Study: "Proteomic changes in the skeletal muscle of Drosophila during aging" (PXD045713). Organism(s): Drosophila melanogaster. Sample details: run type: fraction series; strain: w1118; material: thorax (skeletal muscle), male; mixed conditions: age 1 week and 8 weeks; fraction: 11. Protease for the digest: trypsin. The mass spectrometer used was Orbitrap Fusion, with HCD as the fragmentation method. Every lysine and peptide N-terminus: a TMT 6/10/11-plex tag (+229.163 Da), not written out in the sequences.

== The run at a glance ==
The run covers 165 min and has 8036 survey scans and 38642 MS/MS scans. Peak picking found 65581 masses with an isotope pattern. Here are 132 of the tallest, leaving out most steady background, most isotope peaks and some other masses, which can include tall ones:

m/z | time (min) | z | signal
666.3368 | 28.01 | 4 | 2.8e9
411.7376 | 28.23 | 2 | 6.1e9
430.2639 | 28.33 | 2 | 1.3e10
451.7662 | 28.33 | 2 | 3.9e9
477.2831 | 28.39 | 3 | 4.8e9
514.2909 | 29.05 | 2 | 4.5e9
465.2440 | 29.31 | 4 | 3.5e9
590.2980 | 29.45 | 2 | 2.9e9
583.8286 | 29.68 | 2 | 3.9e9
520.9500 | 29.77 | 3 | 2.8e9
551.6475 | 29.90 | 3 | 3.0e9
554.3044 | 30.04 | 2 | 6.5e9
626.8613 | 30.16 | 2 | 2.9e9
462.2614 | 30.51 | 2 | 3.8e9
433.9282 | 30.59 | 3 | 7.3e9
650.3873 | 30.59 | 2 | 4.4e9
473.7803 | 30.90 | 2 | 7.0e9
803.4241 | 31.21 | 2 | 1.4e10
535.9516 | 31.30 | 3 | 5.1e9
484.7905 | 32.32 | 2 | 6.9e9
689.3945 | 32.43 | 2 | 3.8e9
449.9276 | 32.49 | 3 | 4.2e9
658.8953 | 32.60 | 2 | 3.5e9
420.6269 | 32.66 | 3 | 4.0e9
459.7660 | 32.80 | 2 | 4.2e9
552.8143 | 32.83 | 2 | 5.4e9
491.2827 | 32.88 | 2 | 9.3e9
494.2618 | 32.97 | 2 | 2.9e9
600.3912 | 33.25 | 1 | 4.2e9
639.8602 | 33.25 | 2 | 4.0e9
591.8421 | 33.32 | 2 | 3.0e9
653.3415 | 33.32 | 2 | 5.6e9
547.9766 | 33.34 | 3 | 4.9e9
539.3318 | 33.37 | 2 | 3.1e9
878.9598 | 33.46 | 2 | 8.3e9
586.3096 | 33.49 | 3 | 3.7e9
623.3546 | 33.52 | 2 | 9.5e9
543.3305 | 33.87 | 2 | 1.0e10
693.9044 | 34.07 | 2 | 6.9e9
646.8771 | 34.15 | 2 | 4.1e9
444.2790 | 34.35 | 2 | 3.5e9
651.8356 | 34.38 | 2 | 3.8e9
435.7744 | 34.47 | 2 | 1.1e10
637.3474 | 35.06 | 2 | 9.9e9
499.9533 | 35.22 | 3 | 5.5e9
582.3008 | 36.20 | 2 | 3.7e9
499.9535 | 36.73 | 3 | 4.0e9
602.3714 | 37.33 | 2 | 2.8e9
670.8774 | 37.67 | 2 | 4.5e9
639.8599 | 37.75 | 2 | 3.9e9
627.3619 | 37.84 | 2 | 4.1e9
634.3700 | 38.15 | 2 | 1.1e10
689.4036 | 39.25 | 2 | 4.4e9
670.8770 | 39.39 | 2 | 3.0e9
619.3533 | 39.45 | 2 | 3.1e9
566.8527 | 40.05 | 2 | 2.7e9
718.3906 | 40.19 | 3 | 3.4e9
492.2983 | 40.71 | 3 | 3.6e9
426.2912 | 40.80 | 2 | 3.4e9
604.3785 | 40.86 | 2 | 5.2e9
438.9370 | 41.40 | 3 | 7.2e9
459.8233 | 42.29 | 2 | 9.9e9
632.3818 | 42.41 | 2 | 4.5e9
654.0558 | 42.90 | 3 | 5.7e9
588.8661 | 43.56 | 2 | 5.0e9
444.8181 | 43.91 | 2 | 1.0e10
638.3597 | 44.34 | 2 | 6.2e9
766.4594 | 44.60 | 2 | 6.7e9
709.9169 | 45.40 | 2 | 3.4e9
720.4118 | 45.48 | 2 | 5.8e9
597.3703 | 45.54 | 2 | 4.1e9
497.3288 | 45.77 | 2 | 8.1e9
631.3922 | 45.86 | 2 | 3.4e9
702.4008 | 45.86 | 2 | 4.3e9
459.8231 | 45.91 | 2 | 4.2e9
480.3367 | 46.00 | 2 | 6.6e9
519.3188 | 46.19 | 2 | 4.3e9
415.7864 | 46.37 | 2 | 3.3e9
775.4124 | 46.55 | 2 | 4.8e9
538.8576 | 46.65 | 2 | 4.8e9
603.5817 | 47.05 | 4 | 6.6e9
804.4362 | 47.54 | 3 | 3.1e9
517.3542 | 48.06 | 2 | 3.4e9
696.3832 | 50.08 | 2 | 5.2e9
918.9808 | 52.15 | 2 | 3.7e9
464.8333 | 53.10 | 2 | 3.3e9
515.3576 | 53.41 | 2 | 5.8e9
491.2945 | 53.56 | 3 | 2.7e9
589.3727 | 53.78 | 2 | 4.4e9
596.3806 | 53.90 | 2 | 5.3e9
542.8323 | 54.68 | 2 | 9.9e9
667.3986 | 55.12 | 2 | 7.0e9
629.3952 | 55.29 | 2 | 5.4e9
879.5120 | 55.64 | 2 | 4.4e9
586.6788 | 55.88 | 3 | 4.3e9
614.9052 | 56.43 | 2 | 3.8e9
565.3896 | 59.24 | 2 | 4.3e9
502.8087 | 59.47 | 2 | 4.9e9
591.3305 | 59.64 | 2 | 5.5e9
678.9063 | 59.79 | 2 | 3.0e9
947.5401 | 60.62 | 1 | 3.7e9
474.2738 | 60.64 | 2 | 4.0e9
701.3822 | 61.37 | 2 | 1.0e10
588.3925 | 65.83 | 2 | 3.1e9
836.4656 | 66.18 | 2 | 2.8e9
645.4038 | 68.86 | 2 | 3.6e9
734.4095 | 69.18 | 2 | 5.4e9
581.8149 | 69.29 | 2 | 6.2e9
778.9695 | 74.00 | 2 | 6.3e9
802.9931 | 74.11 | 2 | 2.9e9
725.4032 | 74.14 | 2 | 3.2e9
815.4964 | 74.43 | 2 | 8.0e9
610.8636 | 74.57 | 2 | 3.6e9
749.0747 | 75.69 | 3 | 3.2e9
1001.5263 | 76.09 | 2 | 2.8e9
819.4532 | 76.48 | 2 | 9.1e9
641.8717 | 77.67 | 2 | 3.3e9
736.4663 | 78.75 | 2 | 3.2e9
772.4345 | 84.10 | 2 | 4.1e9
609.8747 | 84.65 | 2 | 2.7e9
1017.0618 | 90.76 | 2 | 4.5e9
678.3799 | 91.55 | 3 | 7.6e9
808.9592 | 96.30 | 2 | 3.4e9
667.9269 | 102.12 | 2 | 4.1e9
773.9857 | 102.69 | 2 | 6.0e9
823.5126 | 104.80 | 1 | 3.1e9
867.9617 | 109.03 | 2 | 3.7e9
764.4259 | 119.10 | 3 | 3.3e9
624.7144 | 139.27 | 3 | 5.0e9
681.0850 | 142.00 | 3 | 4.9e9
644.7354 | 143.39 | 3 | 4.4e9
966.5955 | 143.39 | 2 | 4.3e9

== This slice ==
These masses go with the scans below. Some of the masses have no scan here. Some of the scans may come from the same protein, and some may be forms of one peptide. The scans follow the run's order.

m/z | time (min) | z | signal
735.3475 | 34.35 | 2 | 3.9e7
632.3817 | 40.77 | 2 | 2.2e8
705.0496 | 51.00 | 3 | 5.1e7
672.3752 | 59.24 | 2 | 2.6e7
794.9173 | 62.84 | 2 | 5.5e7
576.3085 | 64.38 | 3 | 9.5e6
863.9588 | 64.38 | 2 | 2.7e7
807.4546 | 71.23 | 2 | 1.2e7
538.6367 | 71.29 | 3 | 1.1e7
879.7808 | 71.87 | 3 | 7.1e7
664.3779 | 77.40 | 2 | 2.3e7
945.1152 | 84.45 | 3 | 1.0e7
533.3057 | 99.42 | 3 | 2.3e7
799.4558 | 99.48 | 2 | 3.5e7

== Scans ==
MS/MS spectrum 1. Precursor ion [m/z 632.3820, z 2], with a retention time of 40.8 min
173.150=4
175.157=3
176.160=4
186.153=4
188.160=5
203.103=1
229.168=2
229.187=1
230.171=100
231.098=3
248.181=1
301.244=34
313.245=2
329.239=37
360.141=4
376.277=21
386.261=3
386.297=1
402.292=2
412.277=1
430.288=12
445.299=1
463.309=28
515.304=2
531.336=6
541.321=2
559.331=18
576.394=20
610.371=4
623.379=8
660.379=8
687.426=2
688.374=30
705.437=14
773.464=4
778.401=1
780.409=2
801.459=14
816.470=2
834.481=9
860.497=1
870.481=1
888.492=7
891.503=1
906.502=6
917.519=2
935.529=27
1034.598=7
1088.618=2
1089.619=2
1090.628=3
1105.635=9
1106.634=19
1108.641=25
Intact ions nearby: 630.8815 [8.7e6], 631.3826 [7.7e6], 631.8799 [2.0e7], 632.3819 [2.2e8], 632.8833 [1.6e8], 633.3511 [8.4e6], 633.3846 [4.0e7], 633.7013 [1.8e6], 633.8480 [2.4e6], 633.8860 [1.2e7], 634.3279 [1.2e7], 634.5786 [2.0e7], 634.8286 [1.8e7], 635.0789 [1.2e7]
Assignments: 203.103 (int. TE-CO), 230.171 (whole tag), 231.098 (int. TE), 301.244 (a1), 329.239 (b1), 360.141 (int. TEE), 376.277 (y1), 402.292 (a2), 412.277 (b2-H2O), 430.288 (b2), 445.299 (y2-H2O), 463.309 (y2), 531.336 (a3), 541.321 (b3-H2O), 559.331 (b3), 576.394 (y3), 623.379 (prec-H2O++), 660.379 (a4), 687.426 (y4-H2O), 688.374 (b4), 705.437 (y4), 773.464 (a5), 801.459 (b5), 816.470 (y5-H2O), 834.481 (y5), 860.497 (a6), 870.481 (b6-H2O), 888.492 (b6), 917.519 (y6-H2O), 935.529 (y6)
Proposed peptide: VTEELSK - 99%

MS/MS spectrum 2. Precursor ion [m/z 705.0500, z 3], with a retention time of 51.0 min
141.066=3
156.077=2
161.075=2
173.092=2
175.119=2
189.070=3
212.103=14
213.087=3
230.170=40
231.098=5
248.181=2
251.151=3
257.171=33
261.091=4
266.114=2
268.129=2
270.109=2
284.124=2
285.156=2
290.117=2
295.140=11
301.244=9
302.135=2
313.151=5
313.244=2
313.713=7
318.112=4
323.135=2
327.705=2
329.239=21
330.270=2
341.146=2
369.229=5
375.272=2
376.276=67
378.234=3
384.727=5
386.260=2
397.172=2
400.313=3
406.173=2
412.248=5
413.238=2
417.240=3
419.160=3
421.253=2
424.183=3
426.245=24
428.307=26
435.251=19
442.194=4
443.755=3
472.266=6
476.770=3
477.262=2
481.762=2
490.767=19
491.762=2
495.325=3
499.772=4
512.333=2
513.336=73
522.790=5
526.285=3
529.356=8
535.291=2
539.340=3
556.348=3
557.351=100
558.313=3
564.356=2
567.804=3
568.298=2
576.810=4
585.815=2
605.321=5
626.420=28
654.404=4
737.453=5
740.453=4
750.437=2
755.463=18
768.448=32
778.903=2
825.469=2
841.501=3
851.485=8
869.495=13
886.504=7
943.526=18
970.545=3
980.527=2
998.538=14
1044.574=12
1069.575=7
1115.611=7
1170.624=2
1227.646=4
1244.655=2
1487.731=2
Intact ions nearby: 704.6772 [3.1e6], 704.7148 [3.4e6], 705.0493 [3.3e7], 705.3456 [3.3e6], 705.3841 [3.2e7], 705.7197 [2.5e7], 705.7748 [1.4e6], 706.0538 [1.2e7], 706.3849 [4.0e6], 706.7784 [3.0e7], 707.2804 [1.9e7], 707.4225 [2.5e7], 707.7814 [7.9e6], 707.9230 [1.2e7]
Assignments: 161.075 (int. GM-CO), 173.092 (int. AT), 189.070 (int. GM), 212.103 (int. PN), 213.087 (int. TE-H2O), 230.170 (whole tag), 231.098 (int. TE), 251.151 (int. LH), 257.171 (y2++), 261.091 (int. ME), 284.124 (int. TEA-H2O), 290.117 (int. TGM), 295.140 (int. PNT-H2O), 301.244 (a1), 302.135 (int. TEA), 313.151 (int. PNT), 313.713 (y3++), 318.112 (int. GME), 323.135 (int. EPN-H2O), 329.239 (b1), 341.146 (int. EPN), 369.229 (y4-H2O++), 376.276 (y1), 378.234 (y4++), 400.313 (a2), 419.160 (int. TGME), 428.307 (b2), 442.194 (int. EPNT), 443.755 (y5++), 472.266 (y6++), 495.325 (y2-H2O), 513.336 (y2), 522.790 (y7++), 529.356 (a3), 539.340 (b3-H2O), 557.351 (b3), 558.313 (y8++), 626.420 (y3), 654.404 (b4), 737.453 (y4-H2O), 740.453 (a5), 750.437 (b5-H2O), 755.463 (y4), 768.448 (b5), 778.903 (y12++), 841.501 (a6), 851.485 (b6-H2O), 869.495 (b6), 886.504 (y5), 943.526 (y6), 970.545 (a7), 980.527 (b7-H2O), 998.538 (b7), 1044.574 (y7), 1069.575 (b8), 1115.611 (y8), 1170.624 (b9), 1227.646 (b10), 1244.655 (y9), 1487.731 (b12)
Proposed peptide: VVEPNTEATGMELHK - 99%

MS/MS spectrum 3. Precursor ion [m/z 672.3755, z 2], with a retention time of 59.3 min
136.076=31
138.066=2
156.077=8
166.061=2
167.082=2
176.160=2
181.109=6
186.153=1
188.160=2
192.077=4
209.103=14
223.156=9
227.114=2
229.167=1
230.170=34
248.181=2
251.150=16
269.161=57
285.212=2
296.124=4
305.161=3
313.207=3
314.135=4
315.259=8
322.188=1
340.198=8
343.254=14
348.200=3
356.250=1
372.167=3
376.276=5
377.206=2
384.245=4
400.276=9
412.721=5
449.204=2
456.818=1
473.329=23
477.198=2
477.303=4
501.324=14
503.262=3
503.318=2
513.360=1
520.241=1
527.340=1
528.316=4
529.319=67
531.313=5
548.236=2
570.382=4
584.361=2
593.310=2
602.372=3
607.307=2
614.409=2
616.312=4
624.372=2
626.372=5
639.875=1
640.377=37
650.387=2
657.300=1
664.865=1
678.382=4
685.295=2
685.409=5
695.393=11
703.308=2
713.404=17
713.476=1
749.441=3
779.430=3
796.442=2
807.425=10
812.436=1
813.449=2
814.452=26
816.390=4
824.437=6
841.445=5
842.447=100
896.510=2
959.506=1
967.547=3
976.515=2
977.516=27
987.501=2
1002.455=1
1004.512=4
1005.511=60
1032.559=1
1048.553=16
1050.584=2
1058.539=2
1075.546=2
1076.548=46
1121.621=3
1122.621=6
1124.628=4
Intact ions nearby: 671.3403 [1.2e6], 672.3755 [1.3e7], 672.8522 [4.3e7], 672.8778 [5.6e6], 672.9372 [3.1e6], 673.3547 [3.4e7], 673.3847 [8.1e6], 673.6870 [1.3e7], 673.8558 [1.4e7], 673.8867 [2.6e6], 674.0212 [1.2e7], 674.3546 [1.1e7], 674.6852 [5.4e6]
Assignments: 230.170 (whole tag), 376.276 (y1), 377.206 (b1), 384.245 (b2-CH4SO), 473.329 (y2), 531.313 (b3-CH4SO), 584.361 (y3-H2O), 602.372 (y3), 640.377 (prec-CH4SO++), 678.382 (b4-CH4SO), 749.441 (y4), 807.425 (b5-CH4SO), 896.510 (y5), 967.547 (y6)
Proposed peptide: M(+15.99)AFFEPK - 90%

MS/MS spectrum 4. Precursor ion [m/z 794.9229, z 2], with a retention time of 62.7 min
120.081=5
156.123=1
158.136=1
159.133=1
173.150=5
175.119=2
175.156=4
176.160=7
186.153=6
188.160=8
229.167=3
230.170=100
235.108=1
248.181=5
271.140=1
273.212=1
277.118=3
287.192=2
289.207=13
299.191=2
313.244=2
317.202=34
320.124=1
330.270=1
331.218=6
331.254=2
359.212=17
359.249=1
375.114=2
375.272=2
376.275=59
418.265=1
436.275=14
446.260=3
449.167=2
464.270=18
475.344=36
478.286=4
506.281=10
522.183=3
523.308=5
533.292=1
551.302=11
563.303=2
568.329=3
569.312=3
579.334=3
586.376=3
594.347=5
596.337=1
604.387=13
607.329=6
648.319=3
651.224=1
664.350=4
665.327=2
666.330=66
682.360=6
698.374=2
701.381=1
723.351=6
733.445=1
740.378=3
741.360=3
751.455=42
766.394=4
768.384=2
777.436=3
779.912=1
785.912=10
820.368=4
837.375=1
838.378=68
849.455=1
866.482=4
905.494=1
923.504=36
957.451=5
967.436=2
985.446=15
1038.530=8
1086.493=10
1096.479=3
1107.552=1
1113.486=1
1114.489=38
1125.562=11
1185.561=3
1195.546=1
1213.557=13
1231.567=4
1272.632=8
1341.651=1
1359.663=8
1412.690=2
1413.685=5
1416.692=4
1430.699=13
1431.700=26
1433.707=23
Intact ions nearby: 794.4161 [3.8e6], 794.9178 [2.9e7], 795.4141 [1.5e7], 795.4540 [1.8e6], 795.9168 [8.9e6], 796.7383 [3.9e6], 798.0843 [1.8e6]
Assignments: 120.081 (imm(F)), 230.170 (whole tag), 235.108 (int. FS), 277.118 (int. FE), 289.207 (a1), 317.202 (b1), 320.124 (int. GDF), 359.249 (y1-NH3), 375.114 (int. SDGD), 376.275 (y1), 436.275 (a2), 446.260 (b2-H2O), 449.167 (int. GDFE), 464.270 (b2), 475.344 (y2), 523.308 (a3), 533.292 (b3-H2O), 551.302 (b3), 586.376 (y3-H2O), 604.387 (y3), 648.319 (b4-H2O), 666.330 (b4), 723.351 (b5), 733.445 (y4-H2O), 751.455 (y4), 785.912 (prec-H2O++), 820.368 (b6-H2O), 838.378 (b6), 849.455 (y5-NH3), 866.482 (y5), 905.494 (y6-H2O), 923.504 (y6), 957.451 (a7), 967.436 (b7-H2O), 985.446 (b7), 1038.530 (y7), 1086.493 (a8), 1096.479 (b8-H2O), 1107.552 (y8-H2O), 1114.489 (b8), 1125.562 (y8), 1185.561 (a9), 1195.546 (b9-H2O), 1213.557 (b9), 1272.632 (y9)
Proposed peptide: SFSDGDFEVK - 90%

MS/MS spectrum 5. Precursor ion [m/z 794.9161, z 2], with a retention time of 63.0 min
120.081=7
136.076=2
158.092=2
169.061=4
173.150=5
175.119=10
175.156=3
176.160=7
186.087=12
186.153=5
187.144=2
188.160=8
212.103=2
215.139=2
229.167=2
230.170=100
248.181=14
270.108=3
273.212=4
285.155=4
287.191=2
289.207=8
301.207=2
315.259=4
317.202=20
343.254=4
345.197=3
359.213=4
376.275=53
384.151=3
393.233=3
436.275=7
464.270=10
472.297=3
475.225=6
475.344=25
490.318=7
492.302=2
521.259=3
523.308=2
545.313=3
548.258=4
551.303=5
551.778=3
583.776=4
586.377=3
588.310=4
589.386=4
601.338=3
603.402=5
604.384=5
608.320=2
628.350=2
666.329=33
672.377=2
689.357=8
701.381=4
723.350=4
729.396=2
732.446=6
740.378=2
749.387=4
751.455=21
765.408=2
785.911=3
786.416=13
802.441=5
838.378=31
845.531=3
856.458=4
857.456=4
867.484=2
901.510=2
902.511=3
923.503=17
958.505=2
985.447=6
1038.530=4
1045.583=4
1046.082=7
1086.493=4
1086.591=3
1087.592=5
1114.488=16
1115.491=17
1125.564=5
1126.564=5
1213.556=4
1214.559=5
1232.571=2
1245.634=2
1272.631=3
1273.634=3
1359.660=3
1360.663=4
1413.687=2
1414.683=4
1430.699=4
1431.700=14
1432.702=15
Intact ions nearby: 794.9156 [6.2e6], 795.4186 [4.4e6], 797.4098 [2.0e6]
Same precursor as scan 4 and at about the same time. Shared peaks include that scan's y1, y2, y3, y4, y6, y7, y8 and y9.
Assignments: 120.081 (imm(F)), 230.170 (whole tag), 289.207 (a1), 317.202 (b1), 376.275 (y1), 436.275 (a2), 464.270 (b2), 475.344 (y2), 523.308 (a3), 551.303 (b3), 586.377 (y3-H2O), 604.384 (y3), 666.329 (b4), 723.350 (b5), 751.455 (y4), 785.911 (prec-H2O++), 838.378 (b6), 923.503 (y6), 985.447 (b7), 1038.530 (y7), 1086.493 (a8), 1114.488 (b8), 1115.491 (b8 isotope), 1125.564 (y8), 1126.564 (y8 isotope), 1213.556 (b9), 1214.559 (b9 isotope), 1272.631 (y9), 1273.634 (y9 isotope)
Proposed peptide: SFSDGDFEVK - 99%

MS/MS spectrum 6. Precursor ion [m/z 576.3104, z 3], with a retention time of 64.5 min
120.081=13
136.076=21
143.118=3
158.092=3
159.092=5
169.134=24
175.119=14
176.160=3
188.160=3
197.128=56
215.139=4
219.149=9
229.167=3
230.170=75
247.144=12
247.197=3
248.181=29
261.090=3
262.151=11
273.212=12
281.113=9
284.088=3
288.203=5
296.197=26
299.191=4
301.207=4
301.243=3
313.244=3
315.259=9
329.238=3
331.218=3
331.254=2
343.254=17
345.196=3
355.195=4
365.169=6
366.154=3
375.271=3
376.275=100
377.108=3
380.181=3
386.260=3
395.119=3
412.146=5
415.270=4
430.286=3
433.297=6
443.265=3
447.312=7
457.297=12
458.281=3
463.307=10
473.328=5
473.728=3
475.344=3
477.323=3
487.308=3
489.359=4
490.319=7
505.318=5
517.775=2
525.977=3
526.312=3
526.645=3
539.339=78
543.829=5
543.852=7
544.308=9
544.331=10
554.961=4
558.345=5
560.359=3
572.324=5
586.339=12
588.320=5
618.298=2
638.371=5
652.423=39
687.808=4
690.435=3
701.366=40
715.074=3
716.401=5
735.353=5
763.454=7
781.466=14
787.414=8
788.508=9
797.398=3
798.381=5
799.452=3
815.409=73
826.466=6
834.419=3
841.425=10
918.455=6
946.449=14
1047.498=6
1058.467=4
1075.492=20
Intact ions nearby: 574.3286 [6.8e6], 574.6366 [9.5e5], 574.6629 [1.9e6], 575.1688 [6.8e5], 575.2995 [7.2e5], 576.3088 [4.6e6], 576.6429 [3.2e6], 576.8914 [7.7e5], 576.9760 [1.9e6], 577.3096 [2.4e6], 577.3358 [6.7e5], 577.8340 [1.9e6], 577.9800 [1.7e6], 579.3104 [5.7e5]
Assignments: 136.076 (imm(Y)), 230.170 (whole tag), 261.090 (int. ME), 315.259 (a1), 343.254 (b1), 376.275 (y1), 457.297 (b2), 539.339 (y2), 558.345 (a3), 586.339 (b3), 652.423 (y3), 701.366 (b4), 763.454 (y4-H2O), 781.466 (y4), 787.414 (a5), 797.398 (b5-H2O), 798.381 (b5-NH3), 815.409 (b5), 918.455 (a6), 946.449 (b6), 1047.498 (a7), 1058.467 (b7-NH3), 1075.492 (b7)
Proposed peptide: LNEDNMELYK - 99%

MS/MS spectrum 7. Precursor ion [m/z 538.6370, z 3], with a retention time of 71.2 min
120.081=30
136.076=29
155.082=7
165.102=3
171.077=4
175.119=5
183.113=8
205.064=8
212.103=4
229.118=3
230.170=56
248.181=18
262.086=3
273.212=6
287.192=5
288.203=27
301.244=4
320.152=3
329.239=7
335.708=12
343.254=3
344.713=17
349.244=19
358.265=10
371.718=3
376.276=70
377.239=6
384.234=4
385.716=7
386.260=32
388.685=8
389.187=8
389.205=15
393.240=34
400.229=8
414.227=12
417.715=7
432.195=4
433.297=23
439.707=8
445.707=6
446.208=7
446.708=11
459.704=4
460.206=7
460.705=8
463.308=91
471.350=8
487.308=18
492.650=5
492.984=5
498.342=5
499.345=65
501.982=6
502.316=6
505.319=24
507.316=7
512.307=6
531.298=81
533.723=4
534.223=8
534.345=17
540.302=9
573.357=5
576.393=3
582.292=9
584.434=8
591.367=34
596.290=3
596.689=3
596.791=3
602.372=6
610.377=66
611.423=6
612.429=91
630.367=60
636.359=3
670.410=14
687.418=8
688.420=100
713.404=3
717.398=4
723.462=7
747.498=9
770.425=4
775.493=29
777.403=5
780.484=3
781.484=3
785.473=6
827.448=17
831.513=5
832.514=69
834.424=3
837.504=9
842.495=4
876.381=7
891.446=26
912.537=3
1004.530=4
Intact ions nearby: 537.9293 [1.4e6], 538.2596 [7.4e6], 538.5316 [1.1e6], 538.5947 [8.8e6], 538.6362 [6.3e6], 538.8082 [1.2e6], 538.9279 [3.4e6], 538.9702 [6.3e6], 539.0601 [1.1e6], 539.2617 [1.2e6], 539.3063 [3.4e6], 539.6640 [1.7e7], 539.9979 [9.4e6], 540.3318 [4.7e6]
Assignments: 120.081 (imm(F)), 230.170 (whole tag), 262.086 (int. M(+15.99)GG), 301.244 (a1), 329.239 (b1), 358.265 (y1-H2O), 376.276 (y1), 463.308 (y2), 531.298 (b3), 602.372 (a4), 610.377 (y3), 630.367 (b4), 713.404 (b5-CH4SO), 723.462 (y4), 770.425 (b6-CH4SO), 777.403 (b5), 780.484 (y5), 781.484 (y5 isotope), 827.448 (b7-CH4SO), 834.424 (b6), 837.504 (y6), 891.446 (b7), 1004.530 (b8)
Proposed peptide: VSDVM(+15.99)GGLFSK - 99%

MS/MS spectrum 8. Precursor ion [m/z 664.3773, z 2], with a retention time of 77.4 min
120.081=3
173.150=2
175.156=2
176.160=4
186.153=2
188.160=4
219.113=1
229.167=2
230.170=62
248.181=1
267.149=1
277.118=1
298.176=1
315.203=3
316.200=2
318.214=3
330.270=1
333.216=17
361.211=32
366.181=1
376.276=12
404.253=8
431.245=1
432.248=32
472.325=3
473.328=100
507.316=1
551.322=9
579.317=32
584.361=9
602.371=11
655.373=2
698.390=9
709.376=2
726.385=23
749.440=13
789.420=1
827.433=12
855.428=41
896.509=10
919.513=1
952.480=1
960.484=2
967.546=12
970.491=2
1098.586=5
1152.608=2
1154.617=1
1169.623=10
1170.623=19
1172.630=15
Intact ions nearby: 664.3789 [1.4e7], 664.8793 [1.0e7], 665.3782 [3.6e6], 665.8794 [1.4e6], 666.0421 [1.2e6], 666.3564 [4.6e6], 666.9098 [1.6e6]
Against scan 3, the neutral mass is about 16.00 Da lighter. Recurring here: scan 3's y1, y2, y3, y4, y5 and y6. Moved by the same mass: that scan's b1 to 361.211.
Assignments: 120.081 (imm(F)), 219.113 (int. AF), 230.170 (whole tag), 277.118 (int. FE), 333.216 (a1), 361.211 (b1), 366.181 (int. AFF), 376.276 (y1), 404.253 (a2), 432.248 (b2), 473.328 (y2), 551.322 (a3), 579.317 (b3), 584.361 (y3-H2O), 602.371 (y3), 655.373 (prec-H2O++), 698.390 (a4), 726.385 (b4), 749.440 (y4), 827.433 (a5), 855.428 (b5), 896.509 (y5), 952.480 (b6), 967.546 (y6)
Proposed peptide: MAFFEPK - 99%

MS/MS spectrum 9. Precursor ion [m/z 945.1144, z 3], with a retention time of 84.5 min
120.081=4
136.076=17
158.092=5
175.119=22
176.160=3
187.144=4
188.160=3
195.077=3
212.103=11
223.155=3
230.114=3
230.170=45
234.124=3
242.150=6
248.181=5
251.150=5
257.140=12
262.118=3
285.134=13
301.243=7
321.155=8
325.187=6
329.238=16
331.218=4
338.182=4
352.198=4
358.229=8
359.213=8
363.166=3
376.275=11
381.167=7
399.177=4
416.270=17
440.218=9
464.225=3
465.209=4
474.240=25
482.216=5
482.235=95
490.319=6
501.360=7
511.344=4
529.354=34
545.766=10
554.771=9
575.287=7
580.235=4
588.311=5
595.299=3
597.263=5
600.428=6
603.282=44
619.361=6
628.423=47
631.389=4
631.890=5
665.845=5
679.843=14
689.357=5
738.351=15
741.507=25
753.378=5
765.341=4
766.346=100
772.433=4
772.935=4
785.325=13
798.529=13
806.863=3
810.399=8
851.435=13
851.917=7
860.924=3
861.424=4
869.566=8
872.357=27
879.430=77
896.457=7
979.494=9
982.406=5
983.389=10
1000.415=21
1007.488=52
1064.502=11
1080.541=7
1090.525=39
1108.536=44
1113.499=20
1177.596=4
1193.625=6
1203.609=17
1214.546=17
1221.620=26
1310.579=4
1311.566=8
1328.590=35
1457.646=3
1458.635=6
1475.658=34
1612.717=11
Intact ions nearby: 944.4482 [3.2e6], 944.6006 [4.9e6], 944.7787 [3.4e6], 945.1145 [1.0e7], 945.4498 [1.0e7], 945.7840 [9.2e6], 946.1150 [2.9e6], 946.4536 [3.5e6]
Assignments: 120.081 (imm(F)), 136.076 (imm(Y)), 158.092 (y1-NH3), 175.119 (y1), 212.103 (int. QT-H2O), 223.155 (int. LH-CO), 230.114 (int. QT), 230.170 (whole tag), 234.124 (int. FN-CO), 242.150 (int. LQ), 251.150 (int. LH), 257.140 (int. HF-CO), 262.118 (int. FN), 285.134 (int. HF), 321.155 (y2-NH3), 331.218 (a1), 338.182 (y2), 352.198 (int. TLH), 359.213 (b1), 363.166 (int. FNT), 399.177 (int. HFN), 464.225 (y4-H2O), 465.209 (y4-NH3), 474.240 (b2), 482.235 (y4), 575.287 (a3), 580.235 (y5-NH3), 597.263 (y5), 603.282 (b3), 679.843 (b9++), 738.351 (a4), 753.378 (b10++), 766.346 (b4), 785.325 (y7), 806.863 (y14++), 810.399 (b11++), 851.435 (a5), 851.917 (b12-H2O++), 860.924 (b12++), 861.424 (b5-H2O), 872.357 (y8), 879.430 (b5), 979.494 (a6), 982.406 (y9-H2O), 983.389 (y9-NH3), 1000.415 (y9), 1007.488 (b6), 1080.541 (a7), 1090.525 (b7-H2O), 1108.536 (b7), 1113.499 (y10), 1193.625 (a8), 1203.609 (b8-H2O), 1214.546 (y11), 1221.620 (b8), 1310.579 (y12-H2O), 1311.566 (y12-NH3), 1328.590 (y12), 1457.646 (y13-H2O), 1458.635 (y13-NH3), 1475.658 (y13), 1612.717 (y14)
Proposed peptide: EDEYLQTLHFNTLQSGMDGSYR - 99%

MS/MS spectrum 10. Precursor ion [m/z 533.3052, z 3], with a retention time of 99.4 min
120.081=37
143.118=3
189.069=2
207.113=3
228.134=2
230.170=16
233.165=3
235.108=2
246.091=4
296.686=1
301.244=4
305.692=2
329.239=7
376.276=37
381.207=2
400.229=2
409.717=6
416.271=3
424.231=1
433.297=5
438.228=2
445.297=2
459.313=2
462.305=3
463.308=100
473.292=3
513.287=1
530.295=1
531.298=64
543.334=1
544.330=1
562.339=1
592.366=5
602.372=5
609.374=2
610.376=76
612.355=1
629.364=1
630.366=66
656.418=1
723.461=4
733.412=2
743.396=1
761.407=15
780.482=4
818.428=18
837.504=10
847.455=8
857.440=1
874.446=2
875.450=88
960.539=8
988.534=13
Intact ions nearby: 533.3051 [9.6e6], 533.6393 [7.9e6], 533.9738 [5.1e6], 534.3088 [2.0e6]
Against scan 7, this peptide measures about 16.00 Da lighter. Shared peaks include that scan's b3, b4, y1, y2, y3, y4, y5 and y6. Shifted by that mass: scan 7's b5 to 761.407, b6 to 818.428, b7 to 875.450, b8 to 988.534.
Assignments: 120.081 (imm(F)), 189.069 (int. MG), 207.113 (int. FS-CO), 228.134 (int. GGL), 230.170 (whole tag), 235.108 (int. FS), 246.091 (int. MGG), 296.686 (y3-H2O++), 301.244 (a1), 305.692 (y3++), 329.239 (b1), 376.276 (y1), 416.271 (b2), 445.297 (y2-H2O), 463.308 (y2), 513.287 (b3-H2O), 531.298 (b3), 592.366 (y3-H2O), 602.372 (a4), 610.376 (y3), 612.355 (b4-H2O), 630.366 (b4), 723.461 (y4), 733.412 (a5), 743.396 (b5-H2O), 761.407 (b5), 780.482 (y5), 818.428 (b6), 837.504 (y6), 847.455 (a7), 857.440 (b7-H2O), 875.450 (b7), 960.539 (a8), 988.534 (b8)
Proposed peptide: VSDVMGGLFSK - 99%

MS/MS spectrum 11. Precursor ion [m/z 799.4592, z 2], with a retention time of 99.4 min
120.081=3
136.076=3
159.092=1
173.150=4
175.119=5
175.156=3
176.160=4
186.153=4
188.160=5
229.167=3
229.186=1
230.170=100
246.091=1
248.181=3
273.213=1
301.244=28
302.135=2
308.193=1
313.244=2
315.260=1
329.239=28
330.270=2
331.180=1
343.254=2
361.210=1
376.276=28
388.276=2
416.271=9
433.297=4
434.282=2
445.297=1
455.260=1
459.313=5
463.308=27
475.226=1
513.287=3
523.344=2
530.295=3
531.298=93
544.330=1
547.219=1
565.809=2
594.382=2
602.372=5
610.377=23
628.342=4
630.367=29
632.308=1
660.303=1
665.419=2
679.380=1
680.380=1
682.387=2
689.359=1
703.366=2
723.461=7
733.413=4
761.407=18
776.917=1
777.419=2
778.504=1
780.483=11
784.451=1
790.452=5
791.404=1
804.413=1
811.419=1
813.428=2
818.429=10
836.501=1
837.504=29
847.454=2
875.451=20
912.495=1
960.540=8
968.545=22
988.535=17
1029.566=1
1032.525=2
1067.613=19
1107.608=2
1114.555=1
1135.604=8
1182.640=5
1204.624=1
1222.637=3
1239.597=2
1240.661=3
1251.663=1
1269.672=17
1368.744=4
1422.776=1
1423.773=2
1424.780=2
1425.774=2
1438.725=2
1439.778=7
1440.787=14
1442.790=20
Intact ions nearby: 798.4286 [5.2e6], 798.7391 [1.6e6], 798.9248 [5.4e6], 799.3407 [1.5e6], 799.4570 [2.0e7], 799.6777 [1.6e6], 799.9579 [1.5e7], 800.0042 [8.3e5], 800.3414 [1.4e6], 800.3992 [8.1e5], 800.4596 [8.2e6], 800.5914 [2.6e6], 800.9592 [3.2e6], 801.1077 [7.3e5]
Same neutral mass as scan 10, at another charge and at about the same time. Recurring here: scan 10's b7, b8, y1, y2, y3, y4, y5 and y6.
Assignments: 120.081 (imm(F)), 230.170 (whole tag), 246.091 (int. MGG), 301.244 (a1), 302.135 (int. SDV), 329.239 (b1), 376.276 (y1), 388.276 (a2), 416.271 (b2), 445.297 (y2-H2O), 463.308 (y2), 513.287 (b3-H2O), 531.298 (b3), 602.372 (a4), 610.377 (y3), 630.367 (b4), 723.461 (y4), 733.413 (a5), 761.407 (b5), 780.483 (y5), 790.452 (prec-H2O++), 818.429 (b6), 837.504 (y6), 847.454 (a7), 875.451 (b7), 960.540 (a8), 968.545 (y7), 988.535 (b8), 1067.613 (y8), 1107.608 (a9), 1135.604 (b9), 1182.640 (y9), 1204.624 (b10-H2O), 1222.637 (b10), 1251.663 (y10-H2O), 1269.672 (y10)
Proposed peptide: VSDVMGGLFSK - 90%

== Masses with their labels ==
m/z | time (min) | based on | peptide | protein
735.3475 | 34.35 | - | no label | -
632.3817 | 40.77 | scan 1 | VTEELSK | Mitochondrial import inner membrane translocase subunit TIM44 (H5V8E8)
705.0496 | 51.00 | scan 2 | VVEPNTEATGMELHK | Mitochondrial import inner membrane translocase subunit TIM44 (H5V8E8)
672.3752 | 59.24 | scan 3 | M(+15.99)AFFEPK | Papss-RD
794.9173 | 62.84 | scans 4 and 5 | SFSDGDFEVK | GH19849p (Q9VD68)
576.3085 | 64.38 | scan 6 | LNEDNMELYK | GH19849p (Q9VD68)
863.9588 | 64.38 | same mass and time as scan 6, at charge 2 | LNEDNMELYK | GH19849p (Q9VD68)
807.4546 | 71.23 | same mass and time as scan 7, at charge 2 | VSDVM(+15.99)GGLFSK | Mitochondrial import inner membrane translocase subunit TIM44 (H5V8E8)
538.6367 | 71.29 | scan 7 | VSDVM(+15.99)GGLFSK | Mitochondrial import inner membrane translocase subunit TIM44 (H5V8E8)
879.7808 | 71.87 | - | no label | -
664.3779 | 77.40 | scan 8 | MAFFEPK | Papss-RD
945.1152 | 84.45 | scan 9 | EDEYLQTLHFNTLQSGMDGSYR | Papss-RD
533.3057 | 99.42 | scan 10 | VSDVMGGLFSK | Mitochondrial import inner membrane translocase subunit TIM44 (H5V8E8)
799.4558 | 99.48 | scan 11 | VSDVMGGLFSK | Mitochondrial import inner membrane translocase subunit TIM44 (H5V8E8)

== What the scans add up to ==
- Scans 1, 2, 7, 10 and 11: 3 peptides of Mitochondrial import inner membrane translocase subunit TIM44 (CG11779-RA, H5V8E8). These scans cover residues 179-185, 251-265 and 311-321 of its 480 residues.
- Scans 3, 8 and 9: 2 peptides of RE15281p (Papss-RD, C9QP52). These scans cover residues 364-385 and 660-666 of its 712 residues.
- Scans 4, 5 and 6: 2 peptides of GH19849p (Dmel\CG6656, Q9VD68). These scans cover residues 189-198 and 332-341 of its 395 residues.